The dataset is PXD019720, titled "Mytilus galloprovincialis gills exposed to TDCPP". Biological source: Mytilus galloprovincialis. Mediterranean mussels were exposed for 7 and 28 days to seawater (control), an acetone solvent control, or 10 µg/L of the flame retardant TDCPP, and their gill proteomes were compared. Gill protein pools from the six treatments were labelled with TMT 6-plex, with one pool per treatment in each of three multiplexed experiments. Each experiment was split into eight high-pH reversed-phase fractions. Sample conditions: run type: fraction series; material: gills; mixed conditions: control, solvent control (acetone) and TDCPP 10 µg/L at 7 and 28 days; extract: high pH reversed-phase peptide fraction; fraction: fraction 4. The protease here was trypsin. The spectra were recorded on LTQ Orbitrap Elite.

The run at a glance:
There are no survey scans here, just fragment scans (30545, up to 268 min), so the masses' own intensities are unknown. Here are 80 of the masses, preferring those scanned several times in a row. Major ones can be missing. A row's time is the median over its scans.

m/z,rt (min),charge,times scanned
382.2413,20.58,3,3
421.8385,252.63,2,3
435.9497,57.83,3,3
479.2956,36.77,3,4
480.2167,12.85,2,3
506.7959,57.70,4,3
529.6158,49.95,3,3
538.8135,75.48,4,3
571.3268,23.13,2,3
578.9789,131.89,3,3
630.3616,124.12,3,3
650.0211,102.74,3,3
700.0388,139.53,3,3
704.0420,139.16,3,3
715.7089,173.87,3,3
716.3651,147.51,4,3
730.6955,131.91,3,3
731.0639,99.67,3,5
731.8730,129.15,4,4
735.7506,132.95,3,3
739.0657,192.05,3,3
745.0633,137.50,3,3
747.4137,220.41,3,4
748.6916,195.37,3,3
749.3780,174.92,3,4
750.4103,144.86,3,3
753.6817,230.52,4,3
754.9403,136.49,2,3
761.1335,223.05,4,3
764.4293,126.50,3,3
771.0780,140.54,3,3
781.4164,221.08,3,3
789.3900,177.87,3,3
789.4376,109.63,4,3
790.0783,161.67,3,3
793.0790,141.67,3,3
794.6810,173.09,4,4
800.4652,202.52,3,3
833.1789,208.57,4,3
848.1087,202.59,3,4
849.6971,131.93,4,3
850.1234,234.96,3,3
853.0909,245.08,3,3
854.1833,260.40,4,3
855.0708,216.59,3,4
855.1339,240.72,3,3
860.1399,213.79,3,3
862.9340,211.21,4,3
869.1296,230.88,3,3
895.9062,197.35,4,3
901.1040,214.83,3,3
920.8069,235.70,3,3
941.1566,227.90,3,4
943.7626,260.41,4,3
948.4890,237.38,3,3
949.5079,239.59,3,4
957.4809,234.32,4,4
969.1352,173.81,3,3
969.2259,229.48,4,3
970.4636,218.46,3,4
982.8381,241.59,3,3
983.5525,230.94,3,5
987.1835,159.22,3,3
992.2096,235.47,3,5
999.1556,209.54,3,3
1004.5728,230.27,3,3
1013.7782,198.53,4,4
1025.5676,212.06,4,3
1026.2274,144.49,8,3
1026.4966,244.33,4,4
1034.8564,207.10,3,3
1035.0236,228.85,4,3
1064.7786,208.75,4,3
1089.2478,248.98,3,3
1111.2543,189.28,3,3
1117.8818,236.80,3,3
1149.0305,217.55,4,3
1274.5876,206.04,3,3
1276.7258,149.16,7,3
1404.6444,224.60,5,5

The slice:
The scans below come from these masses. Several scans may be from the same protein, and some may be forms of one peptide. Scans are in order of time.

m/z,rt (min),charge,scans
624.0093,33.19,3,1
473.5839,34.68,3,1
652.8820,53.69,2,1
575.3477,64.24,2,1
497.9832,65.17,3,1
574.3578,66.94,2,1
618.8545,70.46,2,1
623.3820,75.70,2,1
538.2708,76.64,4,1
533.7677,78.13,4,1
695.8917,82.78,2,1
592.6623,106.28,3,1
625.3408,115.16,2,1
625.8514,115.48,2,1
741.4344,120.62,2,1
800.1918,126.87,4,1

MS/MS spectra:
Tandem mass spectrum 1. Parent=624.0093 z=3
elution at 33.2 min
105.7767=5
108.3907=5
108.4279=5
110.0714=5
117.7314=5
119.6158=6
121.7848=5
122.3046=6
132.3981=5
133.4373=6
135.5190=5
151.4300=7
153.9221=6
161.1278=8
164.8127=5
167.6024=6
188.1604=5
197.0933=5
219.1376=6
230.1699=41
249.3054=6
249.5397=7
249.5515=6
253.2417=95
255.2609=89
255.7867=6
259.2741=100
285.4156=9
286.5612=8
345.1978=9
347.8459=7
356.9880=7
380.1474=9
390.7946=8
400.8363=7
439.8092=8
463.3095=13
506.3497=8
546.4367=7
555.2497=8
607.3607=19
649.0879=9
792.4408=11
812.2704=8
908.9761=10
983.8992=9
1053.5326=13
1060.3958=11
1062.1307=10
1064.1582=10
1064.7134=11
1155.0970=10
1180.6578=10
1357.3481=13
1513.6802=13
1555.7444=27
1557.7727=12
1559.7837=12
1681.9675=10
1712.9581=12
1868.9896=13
Best match: [+229.1629]-DK[+229.1629]DSSSGQGSSK[+229.1629] - 90%
From: MADS-box transcription enhancer factor 2A (MGAL_10B044649, A0A8B6FEN9)
Matched peaks: 230.1699 is tag ion, 345.1978 is b1, 463.3095 is y2, 607.3607 is y4, 792.4408 is y6, 1053.5326 is y9

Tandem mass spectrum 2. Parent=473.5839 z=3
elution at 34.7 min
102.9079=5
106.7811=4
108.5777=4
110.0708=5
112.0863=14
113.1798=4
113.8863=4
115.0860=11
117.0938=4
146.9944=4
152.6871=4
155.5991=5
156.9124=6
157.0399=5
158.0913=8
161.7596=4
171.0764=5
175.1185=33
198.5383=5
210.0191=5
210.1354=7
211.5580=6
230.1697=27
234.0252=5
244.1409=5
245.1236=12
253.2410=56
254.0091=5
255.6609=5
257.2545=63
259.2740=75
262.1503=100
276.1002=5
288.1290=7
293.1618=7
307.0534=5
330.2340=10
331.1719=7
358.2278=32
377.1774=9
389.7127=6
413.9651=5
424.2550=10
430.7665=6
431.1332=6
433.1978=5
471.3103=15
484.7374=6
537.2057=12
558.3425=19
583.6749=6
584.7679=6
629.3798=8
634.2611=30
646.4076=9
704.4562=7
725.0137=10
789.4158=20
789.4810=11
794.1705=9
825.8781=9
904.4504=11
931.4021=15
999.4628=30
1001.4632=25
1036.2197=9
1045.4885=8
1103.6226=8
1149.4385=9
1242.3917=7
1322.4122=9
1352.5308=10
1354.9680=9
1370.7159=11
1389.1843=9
Best match: [+229.1629]-QISARPC[+57.0215]N[+0.9840]SR - 99%
From: RNA-binding protein Musashi (MGAL_10B071074, A0A8B6E2E1)
Matched peaks: 112.0863 is immonium R-NH3, 158.0913 is y1-NH3, 175.1185 is y1, 230.1697 is tag ion, 244.1409 is y2-H2O, 245.1236 is y2-NH3, 262.1503 is y2, 330.2340 is a1, 358.2278 is b1, 377.1774 is y3, 471.3103 is b2, 537.2057 is y4, 558.3425 is b3, 629.3798 is b4, 634.2611 is y5, 931.4021 is y8-NH3

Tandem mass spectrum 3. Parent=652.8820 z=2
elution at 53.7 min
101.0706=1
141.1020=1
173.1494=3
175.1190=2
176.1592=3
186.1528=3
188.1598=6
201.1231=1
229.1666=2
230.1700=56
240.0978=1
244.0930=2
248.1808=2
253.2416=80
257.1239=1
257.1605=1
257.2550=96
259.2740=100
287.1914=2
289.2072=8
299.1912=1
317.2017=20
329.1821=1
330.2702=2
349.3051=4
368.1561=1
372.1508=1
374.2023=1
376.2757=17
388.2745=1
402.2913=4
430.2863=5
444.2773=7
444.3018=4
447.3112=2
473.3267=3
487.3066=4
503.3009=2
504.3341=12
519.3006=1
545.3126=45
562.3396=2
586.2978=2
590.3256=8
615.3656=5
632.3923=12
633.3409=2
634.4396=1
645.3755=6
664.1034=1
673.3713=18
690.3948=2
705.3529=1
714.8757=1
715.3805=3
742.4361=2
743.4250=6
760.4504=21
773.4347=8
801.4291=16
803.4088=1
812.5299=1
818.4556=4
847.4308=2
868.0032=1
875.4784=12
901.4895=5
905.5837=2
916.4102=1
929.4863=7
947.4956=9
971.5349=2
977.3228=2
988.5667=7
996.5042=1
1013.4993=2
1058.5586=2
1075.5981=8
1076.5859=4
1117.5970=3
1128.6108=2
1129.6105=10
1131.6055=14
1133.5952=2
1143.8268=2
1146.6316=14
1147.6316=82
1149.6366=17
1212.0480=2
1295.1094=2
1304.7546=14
Best match: [+229.1629]-SLDQQQK[+229.1629] - 99%
From: Septin 7 (MGAL_10B012631, A0A8B6EAT0)
Matched peaks: 101.0706 is immonium Q, 230.1700 is tag ion, 289.2072 is a1, 317.2017 is b1, 372.1508 is internal DQQ, 376.2757 is y1, 402.2913 is a2, 430.2863 is b2, 487.3066 is y2-NH3, 504.3341 is y2, 545.3126 is b3, 615.3656 is y3-NH3, 632.3923 is y3, 645.3755 is a4, 673.3713 is b4, 742.4361 is y4-H2O, 743.4250 is y4-NH3, 760.4504 is y4, 773.4347 is a5, 801.4291 is b5, 875.4784 is y5, 901.4895 is a6, 929.4863 is b6, 971.5349 is y6-NH3, 988.5667 is y6, 1304.7546 is precursor

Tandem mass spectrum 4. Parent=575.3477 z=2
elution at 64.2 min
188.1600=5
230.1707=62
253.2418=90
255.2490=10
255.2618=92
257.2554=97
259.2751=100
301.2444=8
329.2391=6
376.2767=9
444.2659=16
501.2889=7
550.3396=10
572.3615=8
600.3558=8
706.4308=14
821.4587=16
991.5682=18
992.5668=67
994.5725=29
Best match: [+229.1629]-VDGVSSK[+229.1629] - 90%
From: Charged multivesicular body protein 1 (MGAL_10B039474, A0A8B6G3E3)
Matched peaks: 230.1707 is tag ion, 301.2444 is a1, 329.2391 is b1, 376.2767 is y1, 444.2659 is b2, 501.2889 is b3, 550.3396 is y3, 572.3615 is a4, 600.3558 is b4, 706.4308 is y5, 821.4587 is y6

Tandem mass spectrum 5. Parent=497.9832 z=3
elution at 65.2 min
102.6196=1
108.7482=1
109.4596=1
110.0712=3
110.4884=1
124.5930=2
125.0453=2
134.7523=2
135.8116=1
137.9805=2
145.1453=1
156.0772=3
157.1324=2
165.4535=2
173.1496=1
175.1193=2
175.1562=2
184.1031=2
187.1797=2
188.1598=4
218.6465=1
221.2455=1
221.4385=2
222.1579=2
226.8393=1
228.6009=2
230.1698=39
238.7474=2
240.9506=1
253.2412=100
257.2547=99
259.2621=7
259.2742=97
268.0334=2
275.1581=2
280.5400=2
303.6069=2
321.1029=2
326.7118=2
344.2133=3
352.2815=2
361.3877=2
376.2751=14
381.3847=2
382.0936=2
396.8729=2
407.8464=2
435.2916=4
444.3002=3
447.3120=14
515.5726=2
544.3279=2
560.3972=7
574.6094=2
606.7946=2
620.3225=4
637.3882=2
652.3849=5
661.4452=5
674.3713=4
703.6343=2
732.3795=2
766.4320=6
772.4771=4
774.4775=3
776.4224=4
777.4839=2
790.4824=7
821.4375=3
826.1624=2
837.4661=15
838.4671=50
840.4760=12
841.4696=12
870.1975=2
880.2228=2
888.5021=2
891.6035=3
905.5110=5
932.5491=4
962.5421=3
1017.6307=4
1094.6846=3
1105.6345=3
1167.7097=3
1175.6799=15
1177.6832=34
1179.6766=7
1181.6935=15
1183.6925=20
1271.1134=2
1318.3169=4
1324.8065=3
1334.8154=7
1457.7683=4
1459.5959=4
Best match: [+229.1629]-DK[+229.1629]ETLAK[+229.1629] - 85%
From: Golgin subfamily A member 3 (MGAL_10B042638, A0A8B6HRU3)
Matched peaks: 230.1698 is tag ion, 376.2751 is y1, 447.3120 is y2, 560.3972 is y3, 661.4452 is y4, 772.4771 is y5-H2O, 790.4824 is y5, 932.5491 is b4

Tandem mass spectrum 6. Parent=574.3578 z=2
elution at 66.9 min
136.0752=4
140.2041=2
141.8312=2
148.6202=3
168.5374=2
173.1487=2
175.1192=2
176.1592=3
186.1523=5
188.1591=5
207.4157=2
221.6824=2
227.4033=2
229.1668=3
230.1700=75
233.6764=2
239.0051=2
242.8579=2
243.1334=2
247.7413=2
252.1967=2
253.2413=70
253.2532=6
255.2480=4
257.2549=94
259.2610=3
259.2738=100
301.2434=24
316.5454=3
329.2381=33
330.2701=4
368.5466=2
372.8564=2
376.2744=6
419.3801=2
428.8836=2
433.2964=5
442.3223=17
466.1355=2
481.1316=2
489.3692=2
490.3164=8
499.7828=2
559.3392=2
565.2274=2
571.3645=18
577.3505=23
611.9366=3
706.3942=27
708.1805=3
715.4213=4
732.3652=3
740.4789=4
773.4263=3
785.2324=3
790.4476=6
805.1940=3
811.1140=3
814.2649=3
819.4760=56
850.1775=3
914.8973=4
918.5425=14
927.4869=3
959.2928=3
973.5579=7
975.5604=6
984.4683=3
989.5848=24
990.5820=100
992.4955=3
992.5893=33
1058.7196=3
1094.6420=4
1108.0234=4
Best match: [+229.1629]-VIESGGK[+229.1629] - 90%
From: Septin 7 (MGAL_10B012631, A0A8B6EAT0)
Matched peaks: 230.1700 is tag ion, 301.2434 is a1, 329.2381 is b1, 376.2744 is y1, 433.2964 is y2, 442.3223 is b2, 490.3164 is y3, 559.3392 is y4-H2O, 571.3645 is b3, 577.3505 is y4, 706.3942 is y5, 715.4213 is b5, 819.4760 is y6

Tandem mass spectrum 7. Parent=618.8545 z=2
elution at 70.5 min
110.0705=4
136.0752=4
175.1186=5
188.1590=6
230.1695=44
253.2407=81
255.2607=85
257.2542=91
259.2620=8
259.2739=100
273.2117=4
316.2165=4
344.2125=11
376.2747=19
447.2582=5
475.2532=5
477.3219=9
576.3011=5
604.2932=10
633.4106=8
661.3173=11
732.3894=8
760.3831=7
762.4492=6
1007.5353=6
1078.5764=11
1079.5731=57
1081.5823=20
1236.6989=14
Best match: [+229.1629]-NMEGVTK[+229.1629] - 99%
From: Charged multivesicular body protein 1 (MGAL_10B039474, A0A8B6G3E3)
Matched peaks: 230.1695 is tag ion, 316.2165 is a1, 344.2125 is b1, 376.2747 is y1, 475.2532 is b2, 477.3219 is y2, 576.3011 is a3, 604.2932 is b3, 633.4106 is y4, 661.3173 is b4, 732.3894 is a5, 760.3831 is b5, 762.4492 is y5, 1236.6989 is precursor

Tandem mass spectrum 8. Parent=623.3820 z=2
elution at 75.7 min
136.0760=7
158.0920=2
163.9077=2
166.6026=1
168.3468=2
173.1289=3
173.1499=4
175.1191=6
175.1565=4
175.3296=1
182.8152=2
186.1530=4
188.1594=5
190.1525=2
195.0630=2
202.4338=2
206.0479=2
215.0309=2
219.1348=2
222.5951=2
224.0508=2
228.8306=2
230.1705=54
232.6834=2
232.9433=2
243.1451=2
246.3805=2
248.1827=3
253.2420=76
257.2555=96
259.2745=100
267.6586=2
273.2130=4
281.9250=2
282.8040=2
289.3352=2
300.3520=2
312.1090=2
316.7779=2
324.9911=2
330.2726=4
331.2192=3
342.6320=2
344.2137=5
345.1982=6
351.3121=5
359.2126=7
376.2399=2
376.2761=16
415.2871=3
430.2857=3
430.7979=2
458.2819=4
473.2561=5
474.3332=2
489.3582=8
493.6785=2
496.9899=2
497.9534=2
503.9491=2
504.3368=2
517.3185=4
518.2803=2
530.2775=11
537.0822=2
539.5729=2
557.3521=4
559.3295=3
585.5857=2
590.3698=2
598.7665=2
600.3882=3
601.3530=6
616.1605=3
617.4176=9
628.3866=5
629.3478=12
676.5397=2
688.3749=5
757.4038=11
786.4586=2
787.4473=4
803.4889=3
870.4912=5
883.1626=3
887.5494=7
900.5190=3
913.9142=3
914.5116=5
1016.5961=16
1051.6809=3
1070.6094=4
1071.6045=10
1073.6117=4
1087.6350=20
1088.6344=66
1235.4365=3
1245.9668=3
Best match: [+229.1629]-ENGVQLK[+229.1629] - 90%
From: Septin 7 (MGAL_10B012631, A0A8B6EAT0)
Matched peaks: 230.1705 is tag ion, 331.2192 is a1, 359.2126 is b1, 376.2761 is y1, 473.2561 is b2, 489.3582 is y2, 530.2775 is b3, 600.3882 is y3-NH3, 601.3530 is a4, 617.4176 is y3, 629.3478 is b4, 757.4038 is b5, 870.4912 is b6, 887.5494 is y6

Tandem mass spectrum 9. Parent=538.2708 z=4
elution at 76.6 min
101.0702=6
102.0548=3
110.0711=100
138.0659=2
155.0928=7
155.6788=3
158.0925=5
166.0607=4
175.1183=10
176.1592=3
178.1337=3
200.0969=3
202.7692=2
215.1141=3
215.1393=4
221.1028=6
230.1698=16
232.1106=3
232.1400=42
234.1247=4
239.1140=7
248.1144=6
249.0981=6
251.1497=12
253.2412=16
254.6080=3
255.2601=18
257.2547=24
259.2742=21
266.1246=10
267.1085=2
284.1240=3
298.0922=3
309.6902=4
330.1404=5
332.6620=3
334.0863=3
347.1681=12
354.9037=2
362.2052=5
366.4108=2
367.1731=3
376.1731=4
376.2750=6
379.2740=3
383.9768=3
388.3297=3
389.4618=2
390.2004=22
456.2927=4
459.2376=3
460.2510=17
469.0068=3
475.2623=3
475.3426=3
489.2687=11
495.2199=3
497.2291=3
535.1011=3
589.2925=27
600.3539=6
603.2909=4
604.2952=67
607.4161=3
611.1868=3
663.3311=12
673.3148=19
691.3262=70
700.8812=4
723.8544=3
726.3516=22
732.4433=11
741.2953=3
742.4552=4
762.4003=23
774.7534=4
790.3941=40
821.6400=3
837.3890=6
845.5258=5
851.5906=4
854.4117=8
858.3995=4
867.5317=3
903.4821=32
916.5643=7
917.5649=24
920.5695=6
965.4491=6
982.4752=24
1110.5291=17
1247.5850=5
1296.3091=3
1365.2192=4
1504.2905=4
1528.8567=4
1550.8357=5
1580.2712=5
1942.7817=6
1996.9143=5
Best match: [+229.1629]-C[+57.0215]VDSVLHQQQHEIDGR - 99%
From: RNA-binding protein Musashi (MGAL_10B071074, A0A8B6E2E1)
Matched peaks: 101.0702 is immonium Q, 102.0548 is immonium E, 110.0711 is immonium H, 158.0925 is y1-NH3, 175.1183 is y1, 215.1141 is y2-NH3, 230.1698 is tag ion, 232.1400 is y2, 239.1140 is internal HE-CO, 249.0981 is internal HE-H2O, 251.1497 is internal LH, 266.1246 is internal HQ, 267.1085 is internal HE, 330.1404 is y3-NH3, 347.1681 is y3, 362.2052 is a1, 390.2004 is b1, 460.2510 is y4, 489.2687 is b2, 495.2199 is internal HEID, 589.2925 is y5, 604.2952 is b3, 663.3311 is a4, 673.3148 is b4-H2O, 691.3262 is b4, 726.3516 is y6, 762.4003 is a5, 790.3941 is b5, 837.3890 is y7-NH3, 854.4117 is y7, 903.4821 is b6, 965.4491 is y8-NH3, 982.4752 is y8, 1110.5291 is y9, 1247.5850 is y10

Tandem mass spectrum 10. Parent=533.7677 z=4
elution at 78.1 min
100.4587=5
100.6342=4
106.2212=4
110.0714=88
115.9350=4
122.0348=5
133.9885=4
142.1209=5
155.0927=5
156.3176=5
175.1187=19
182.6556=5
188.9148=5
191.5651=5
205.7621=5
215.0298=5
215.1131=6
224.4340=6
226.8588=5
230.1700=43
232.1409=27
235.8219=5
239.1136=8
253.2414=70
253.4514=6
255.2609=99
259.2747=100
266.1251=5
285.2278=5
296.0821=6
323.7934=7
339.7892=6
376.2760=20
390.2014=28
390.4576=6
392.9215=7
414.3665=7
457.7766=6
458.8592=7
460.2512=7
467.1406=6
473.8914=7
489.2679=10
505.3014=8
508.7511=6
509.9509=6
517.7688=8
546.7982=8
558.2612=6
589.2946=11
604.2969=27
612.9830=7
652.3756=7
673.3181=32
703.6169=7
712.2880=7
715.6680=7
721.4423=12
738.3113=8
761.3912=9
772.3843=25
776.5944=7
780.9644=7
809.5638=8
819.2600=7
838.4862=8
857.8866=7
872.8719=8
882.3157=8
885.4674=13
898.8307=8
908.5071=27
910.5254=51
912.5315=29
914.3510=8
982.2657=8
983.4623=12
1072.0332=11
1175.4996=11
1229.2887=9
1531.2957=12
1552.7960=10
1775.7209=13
Compared with scan 9, this peptide measures about 18.01 Da lighter. The peaks in common include scan 9's b1, b2, b3, y1, y2, y4 and y5. Shifted by that mass: scan 9's b4 to 673.3181, b5 to 772.3843, b6 to 885.4674.
Best match: [+229.1629]-C[+57.0215]VDS[-18.0106]VLHQQQHEIDGR - 85%
From: RNA-binding protein Musashi (MGAL_10B071074, A0A8B6E2E1)
Matched peaks: 110.0714 is immonium H, 175.1187 is y1, 215.1131 is y2-NH3, 230.1700 is tag ion, 232.1409 is y2, 390.2014 is b1, 460.2512 is y4, 489.2679 is b2, 589.2946 is y5, 604.2969 is b3, 673.3181 is b4, 772.3843 is b5, 885.4674 is b6

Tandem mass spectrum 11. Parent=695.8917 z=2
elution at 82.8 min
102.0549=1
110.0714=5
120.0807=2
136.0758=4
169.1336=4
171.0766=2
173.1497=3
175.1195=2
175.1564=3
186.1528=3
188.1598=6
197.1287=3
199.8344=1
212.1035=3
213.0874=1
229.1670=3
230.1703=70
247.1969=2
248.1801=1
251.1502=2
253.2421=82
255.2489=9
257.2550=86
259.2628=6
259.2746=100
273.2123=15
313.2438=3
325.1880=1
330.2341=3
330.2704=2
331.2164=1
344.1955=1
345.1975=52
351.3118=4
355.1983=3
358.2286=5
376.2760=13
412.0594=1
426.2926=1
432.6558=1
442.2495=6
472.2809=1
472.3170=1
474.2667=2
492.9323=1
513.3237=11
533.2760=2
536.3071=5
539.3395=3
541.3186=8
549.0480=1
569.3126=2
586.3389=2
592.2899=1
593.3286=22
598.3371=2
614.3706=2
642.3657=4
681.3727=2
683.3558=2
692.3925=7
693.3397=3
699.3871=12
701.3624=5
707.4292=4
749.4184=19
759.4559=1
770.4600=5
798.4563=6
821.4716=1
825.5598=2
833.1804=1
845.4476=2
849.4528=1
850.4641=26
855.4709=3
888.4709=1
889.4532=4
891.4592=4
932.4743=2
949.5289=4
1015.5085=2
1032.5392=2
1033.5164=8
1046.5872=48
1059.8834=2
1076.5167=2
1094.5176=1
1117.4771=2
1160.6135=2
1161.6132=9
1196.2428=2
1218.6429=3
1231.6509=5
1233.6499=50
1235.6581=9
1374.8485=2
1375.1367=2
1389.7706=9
Best match: [+229.1629]-DPVTGVGC[+57.0215]K[+229.1629] - 99%
From: Chitin-binding type-4 domain-containing protein (MGAL_10B079766, A0A8B6HPZ3)
Matched peaks: 230.1703 is tag ion, 345.1975 is b1, 355.1983 is internal PVTG, 376.2760 is y1, 442.2495 is b2, 513.3237 is a3, 536.3071 is y2, 541.3186 is b3, 593.3286 is y3, 614.3706 is a4, 642.3657 is b4, 681.3727 is b5-H2O, 692.3925 is y4, 699.3871 is b5, 749.4184 is y5, 770.4600 is a6, 798.4563 is b6, 850.4641 is y6, 855.4709 is b7, 949.5289 is y7, 1015.5085 is b8, 1046.5872 is y8

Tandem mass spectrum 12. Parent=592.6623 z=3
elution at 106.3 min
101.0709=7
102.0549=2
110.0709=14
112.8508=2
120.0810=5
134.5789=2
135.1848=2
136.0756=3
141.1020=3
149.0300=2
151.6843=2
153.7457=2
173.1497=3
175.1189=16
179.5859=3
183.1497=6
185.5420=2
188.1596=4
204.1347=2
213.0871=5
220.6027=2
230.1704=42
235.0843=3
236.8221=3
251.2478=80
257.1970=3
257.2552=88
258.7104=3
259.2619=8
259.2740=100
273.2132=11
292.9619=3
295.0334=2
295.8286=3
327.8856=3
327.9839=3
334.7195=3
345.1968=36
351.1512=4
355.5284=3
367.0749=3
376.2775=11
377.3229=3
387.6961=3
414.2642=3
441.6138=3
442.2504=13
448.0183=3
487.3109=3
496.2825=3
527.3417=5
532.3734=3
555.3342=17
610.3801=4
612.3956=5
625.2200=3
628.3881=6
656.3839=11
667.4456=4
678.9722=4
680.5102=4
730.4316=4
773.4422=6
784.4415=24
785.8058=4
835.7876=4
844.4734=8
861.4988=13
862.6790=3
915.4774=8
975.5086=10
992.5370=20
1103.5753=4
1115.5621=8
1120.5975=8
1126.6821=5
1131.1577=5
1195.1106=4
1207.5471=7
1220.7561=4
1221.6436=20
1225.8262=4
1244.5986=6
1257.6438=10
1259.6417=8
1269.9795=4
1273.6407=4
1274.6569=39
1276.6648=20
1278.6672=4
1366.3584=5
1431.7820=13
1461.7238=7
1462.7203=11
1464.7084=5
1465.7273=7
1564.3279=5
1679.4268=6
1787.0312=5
Best match: [+229.1629]-DPLTQMAEEK[+229.1629]R - 99%
From: Septin 7 (MGAL_10B012631, A0A8B6EAT0)
Matched peaks: 101.0709 is immonium Q, 102.0549 is immonium E, 175.1189 is y1, 230.1704 is tag ion, 345.1968 is b1, 442.2504 is b2, 527.3417 is a3, 532.3734 is y2, 555.3342 is b3, 628.3881 is a4, 656.3839 is b4, 773.4422 is y4-NH3, 784.4415 is b5, 844.4734 is y5-NH3, 861.4988 is y5, 915.4774 is b6, 975.5086 is y6-NH3, 992.5370 is y6, 1103.5753 is y7-NH3, 1115.5621 is b8, 1120.5975 is y7, 1221.6436 is y8, 1244.5986 is b9, 1431.7820 is y10

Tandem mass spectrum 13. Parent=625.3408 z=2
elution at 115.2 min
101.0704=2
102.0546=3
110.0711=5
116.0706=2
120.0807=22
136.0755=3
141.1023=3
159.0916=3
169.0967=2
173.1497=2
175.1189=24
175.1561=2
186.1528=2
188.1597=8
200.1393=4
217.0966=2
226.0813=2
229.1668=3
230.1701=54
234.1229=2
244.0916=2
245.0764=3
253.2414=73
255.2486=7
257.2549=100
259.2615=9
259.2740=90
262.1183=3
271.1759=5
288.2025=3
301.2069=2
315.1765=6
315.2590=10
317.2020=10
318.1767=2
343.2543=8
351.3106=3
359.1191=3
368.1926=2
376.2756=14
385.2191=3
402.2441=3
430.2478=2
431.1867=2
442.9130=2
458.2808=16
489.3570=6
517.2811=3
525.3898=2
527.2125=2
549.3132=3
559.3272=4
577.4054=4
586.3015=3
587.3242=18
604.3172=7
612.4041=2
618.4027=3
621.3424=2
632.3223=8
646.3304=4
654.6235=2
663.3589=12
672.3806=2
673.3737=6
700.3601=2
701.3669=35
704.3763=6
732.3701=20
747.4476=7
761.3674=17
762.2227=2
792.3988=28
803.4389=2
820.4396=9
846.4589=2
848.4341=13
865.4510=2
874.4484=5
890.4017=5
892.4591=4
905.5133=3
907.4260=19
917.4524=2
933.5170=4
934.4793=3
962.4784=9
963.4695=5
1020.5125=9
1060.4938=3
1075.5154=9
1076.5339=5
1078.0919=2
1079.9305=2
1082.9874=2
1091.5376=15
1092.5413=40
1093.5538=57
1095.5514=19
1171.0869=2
Best match: [+229.1629]-IDENFNLR - 99%
From: MAGUK p55 subfamily member 6 (MGAL_10B005294, A0A8B6DCW7)
Matched peaks: 102.0546 is immonium E, 120.0807 is immonium F, 175.1189 is y1, 230.1701 is tag ion, 271.1759 is y2-NH3, 288.2025 is y2, 315.2590 is a1, 343.2543 is b1, 359.1191 is internal DEN, 385.2191 is y3-NH3, 402.2441 is y3, 458.2808 is b2, 549.3132 is y4, 559.3272 is a3, 587.3242 is b3, 646.3304 is y5-NH3, 663.3589 is y5, 673.3737 is a4, 701.3669 is b4, 792.3988 is y6, 820.4396 is a5, 848.4341 is b5, 890.4017 is y7-NH3, 907.4260 is y7, 934.4793 is a6, 962.4784 is b6

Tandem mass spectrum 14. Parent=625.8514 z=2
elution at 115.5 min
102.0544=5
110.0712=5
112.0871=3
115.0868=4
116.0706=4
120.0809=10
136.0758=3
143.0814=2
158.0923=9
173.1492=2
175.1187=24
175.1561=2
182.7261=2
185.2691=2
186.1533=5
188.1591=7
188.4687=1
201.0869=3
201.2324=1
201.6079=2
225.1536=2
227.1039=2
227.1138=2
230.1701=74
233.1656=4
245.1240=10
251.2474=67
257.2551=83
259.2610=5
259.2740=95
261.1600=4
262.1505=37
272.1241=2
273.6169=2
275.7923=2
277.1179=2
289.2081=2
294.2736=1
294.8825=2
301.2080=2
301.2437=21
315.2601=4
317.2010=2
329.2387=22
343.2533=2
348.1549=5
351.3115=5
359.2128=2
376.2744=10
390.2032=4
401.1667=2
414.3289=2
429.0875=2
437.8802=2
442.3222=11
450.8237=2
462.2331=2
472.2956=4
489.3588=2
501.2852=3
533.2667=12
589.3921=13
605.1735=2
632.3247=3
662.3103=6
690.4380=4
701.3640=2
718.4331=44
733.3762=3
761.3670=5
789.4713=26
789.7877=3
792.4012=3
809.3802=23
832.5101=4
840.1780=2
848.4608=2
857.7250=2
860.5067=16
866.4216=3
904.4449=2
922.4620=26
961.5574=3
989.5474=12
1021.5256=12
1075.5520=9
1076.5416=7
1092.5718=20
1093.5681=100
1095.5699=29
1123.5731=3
Best match: [+229.1629]-VLFEAAESR - 99%
From: Ion transport domain-containing protein (MGAL_10B009015, A0A8B6GIP7)
Matched peaks: 102.0544 is immonium E, 112.0871 is immonium R-NH3, 120.0809 is immonium F, 158.0923 is y1-NH3, 175.1187 is y1, 230.1701 is tag ion, 245.1240 is y2-NH3, 262.1505 is y2, 272.1241 is internal EAA, 301.2437 is a1, 329.2387 is b1, 348.1549 is internal FEA, 390.2032 is internal LFE, 401.1667 is internal EAAE, 414.3289 is a2, 442.3222 is b2, 462.2331 is y4, 533.2667 is y5, 589.3921 is b3, 662.3103 is y6, 690.4380 is a4, 718.4331 is b4, 789.4713 is b5, 809.3802 is y7, 832.5101 is a6, 860.5067 is b6, 904.4449 is y8-H2O, 922.4620 is y8, 961.5574 is a7, 989.5474 is b7

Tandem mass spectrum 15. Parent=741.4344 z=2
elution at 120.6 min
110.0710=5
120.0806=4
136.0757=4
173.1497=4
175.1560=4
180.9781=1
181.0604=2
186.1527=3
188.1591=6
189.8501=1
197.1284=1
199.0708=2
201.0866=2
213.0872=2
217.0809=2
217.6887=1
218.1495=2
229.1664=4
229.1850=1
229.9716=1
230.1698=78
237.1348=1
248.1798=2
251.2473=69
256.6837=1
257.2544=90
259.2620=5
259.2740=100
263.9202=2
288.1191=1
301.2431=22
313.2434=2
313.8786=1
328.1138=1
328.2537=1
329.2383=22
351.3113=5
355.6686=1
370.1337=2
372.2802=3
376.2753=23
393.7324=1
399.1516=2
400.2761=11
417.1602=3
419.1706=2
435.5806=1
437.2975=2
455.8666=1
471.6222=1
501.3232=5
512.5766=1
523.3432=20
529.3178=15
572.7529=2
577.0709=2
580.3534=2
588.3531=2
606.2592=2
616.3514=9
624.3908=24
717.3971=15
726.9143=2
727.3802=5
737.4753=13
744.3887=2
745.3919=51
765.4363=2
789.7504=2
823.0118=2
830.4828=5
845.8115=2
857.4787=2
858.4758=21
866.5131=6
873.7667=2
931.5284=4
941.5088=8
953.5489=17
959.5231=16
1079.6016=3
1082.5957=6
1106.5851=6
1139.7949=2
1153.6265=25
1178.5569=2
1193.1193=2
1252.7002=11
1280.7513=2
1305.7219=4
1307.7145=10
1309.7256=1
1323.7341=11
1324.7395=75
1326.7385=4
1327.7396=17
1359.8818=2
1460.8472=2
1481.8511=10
Best match: [+229.1629]-VAESEITFK[+229.1629] - 99%
From: MAGUK p55 subfamily member 6 (MGAL_10B005294, A0A8B6DCW7)
Matched peaks: 120.0806 is immonium F, 230.1698 is tag ion, 288.1191 is internal AES, 301.2431 is a1, 329.2383 is b1, 372.2802 is a2, 376.2753 is y1, 400.2761 is b2, 417.1602 is internal AESE, 501.3232 is a3, 523.3432 is y2, 529.3178 is b3, 588.3531 is a4, 616.3514 is b4, 624.3908 is y3, 717.3971 is a5, 727.3802 is b5-H2O, 737.4753 is y4, 745.3919 is b5, 830.4828 is a6, 858.4758 is b6, 866.5131 is y5, 931.5284 is a7, 941.5088 is b7-H2O, 953.5489 is y6, 959.5231 is b7, 1082.5957 is y7, 1106.5851 is b8, 1153.6265 is y8, 1481.8511 is precursor

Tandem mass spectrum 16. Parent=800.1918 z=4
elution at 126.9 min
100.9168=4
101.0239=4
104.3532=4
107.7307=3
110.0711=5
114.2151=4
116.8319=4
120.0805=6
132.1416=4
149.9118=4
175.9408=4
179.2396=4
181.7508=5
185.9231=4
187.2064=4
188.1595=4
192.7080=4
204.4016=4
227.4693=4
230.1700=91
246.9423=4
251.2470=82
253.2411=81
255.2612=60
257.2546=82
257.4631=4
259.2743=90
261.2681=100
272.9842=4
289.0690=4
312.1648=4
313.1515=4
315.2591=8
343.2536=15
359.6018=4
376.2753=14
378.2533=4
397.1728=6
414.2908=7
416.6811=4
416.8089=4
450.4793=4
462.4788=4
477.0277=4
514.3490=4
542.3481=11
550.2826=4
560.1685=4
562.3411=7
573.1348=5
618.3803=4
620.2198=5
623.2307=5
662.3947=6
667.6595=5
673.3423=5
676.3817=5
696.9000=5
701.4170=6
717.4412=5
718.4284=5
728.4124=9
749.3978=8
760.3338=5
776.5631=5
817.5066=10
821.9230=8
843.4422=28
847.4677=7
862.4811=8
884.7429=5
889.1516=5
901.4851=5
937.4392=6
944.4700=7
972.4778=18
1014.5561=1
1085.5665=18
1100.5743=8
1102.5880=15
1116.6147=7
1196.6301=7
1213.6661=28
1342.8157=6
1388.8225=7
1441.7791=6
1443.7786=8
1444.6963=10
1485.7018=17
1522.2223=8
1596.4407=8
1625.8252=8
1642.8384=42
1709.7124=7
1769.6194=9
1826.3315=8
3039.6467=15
Best match: [+229.1629]-IAQADDELK[+229.1629]LPMSNPPSDVRGEK[+229.1629] - 99%
From: MAGUK p55 subfamily member 6 (MGAL_10B005294, A0A8B6DCW7)
Matched peaks: 230.1700 is tag ion, 315.2591 is a1, 343.2536 is b1, 376.2753 is y1, 397.1728 is internal PPSD, 414.2908 is b2, 514.3490 is a3, 542.3481 is b3, 562.3411 is y3, 701.4170 is y4-NH3, 728.4124 is b5, 817.5066 is y5, 821.9230 is y13(2+), 843.4422 is b6, 972.4778 is b7, 1085.5665 is b8, 1116.6147 is y8, 1213.6661 is y9, 1625.8252 is y13-NH3, 1642.8384 is y13

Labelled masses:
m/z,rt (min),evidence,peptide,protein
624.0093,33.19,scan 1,[+229.1629]-DK[+229.1629]DSSSGQGSSK[+229.1629],MADS-box transcription enhancer factor 2A (A0A8B6FEN9)
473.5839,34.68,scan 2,[+229.1629]-QISARPC[+57.0215]N[+0.9840]SR,RNA-binding protein Musashi (A0A8B6E2E1)
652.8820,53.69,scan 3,[+229.1629]-SLDQQQK[+229.1629],Septin 7 (A0A8B6EAT0)
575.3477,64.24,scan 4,[+229.1629]-VDGVSSK[+229.1629],Charged multivesicular body protein 1 (A0A8B6G3E3)
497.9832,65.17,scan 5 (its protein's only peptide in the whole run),[+229.1629]-DK[+229.1629]ETLAK[+229.1629],Golgin subfamily A member 3 (A0A8B6HRU3) (rests on one peptide)
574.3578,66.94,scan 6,[+229.1629]-VIESGGK[+229.1629],Septin 7 (A0A8B6EAT0)
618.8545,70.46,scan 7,[+229.1629]-NMEGVTK[+229.1629],Charged multivesicular body protein 1 (A0A8B6G3E3)
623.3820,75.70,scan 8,[+229.1629]-ENGVQLK[+229.1629],Septin 7 (A0A8B6EAT0)
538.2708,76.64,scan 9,[+229.1629]-C[+57.0215]VDSVLHQQQHEIDGR,RNA-binding protein Musashi (A0A8B6E2E1)
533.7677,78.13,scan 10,[+229.1629]-C[+57.0215]VDS[-18.0106]VLHQQQHEIDGR,RNA-binding protein Musashi (A0A8B6E2E1)
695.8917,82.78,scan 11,[+229.1629]-DPVTGVGC[+57.0215]K[+229.1629],Chitin-binding type-4 domain-containing protein (A0A8B6HPZ3)
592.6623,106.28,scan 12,[+229.1629]-DPLTQMAEEK[+229.1629]R,Septin 7 (A0A8B6EAT0)
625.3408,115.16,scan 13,[+229.1629]-IDENFNLR,MAGUK p55 subfamily member 6 (A0A8B6DCW7)
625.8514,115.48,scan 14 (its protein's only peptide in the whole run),[+229.1629]-VLFEAAESR,Ion transport domain-containing protein (A0A8B6GIP7) (rests on one peptide)
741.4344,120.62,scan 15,[+229.1629]-VAESEITFK[+229.1629],MAGUK p55 subfamily member 6 (A0A8B6DCW7)
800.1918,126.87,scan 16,[+229.1629]-IAQADDELK[+229.1629]LPMSNPPSDVRGEK[+229.1629],MAGUK p55 subfamily member 6 (A0A8B6DCW7)

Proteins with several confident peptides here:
- Scans 2, 9 and 10: 2 peptides of RNA-binding protein Musashi (MGAL_10B071074, A0A8B6E2E1). These scans cover residues 62-87 of its 87 residues.
- Scans 3, 6, 8 and 12: 4 peptides of Septin 7 (MGAL_10B012631, A0A8B6EAT0). These scans cover residues 248-254, 400-406, 478-488 and 533-539 of its 587 residues.
- Scans 4 and 7: 2 peptides of Charged multivesicular body protein 1 (MGAL_10B039474, A0A8B6G3E3). These scans cover residues 69-75 and 88-94 of its 198 residues.
- Scans 13, 15 and 16: 3 peptides of MAGUK p55 subfamily member 6 (MGAL_10B005294, A0A8B6DCW7). These scans cover residues 52-74, 163-170 and 212-220 of its 569 residues.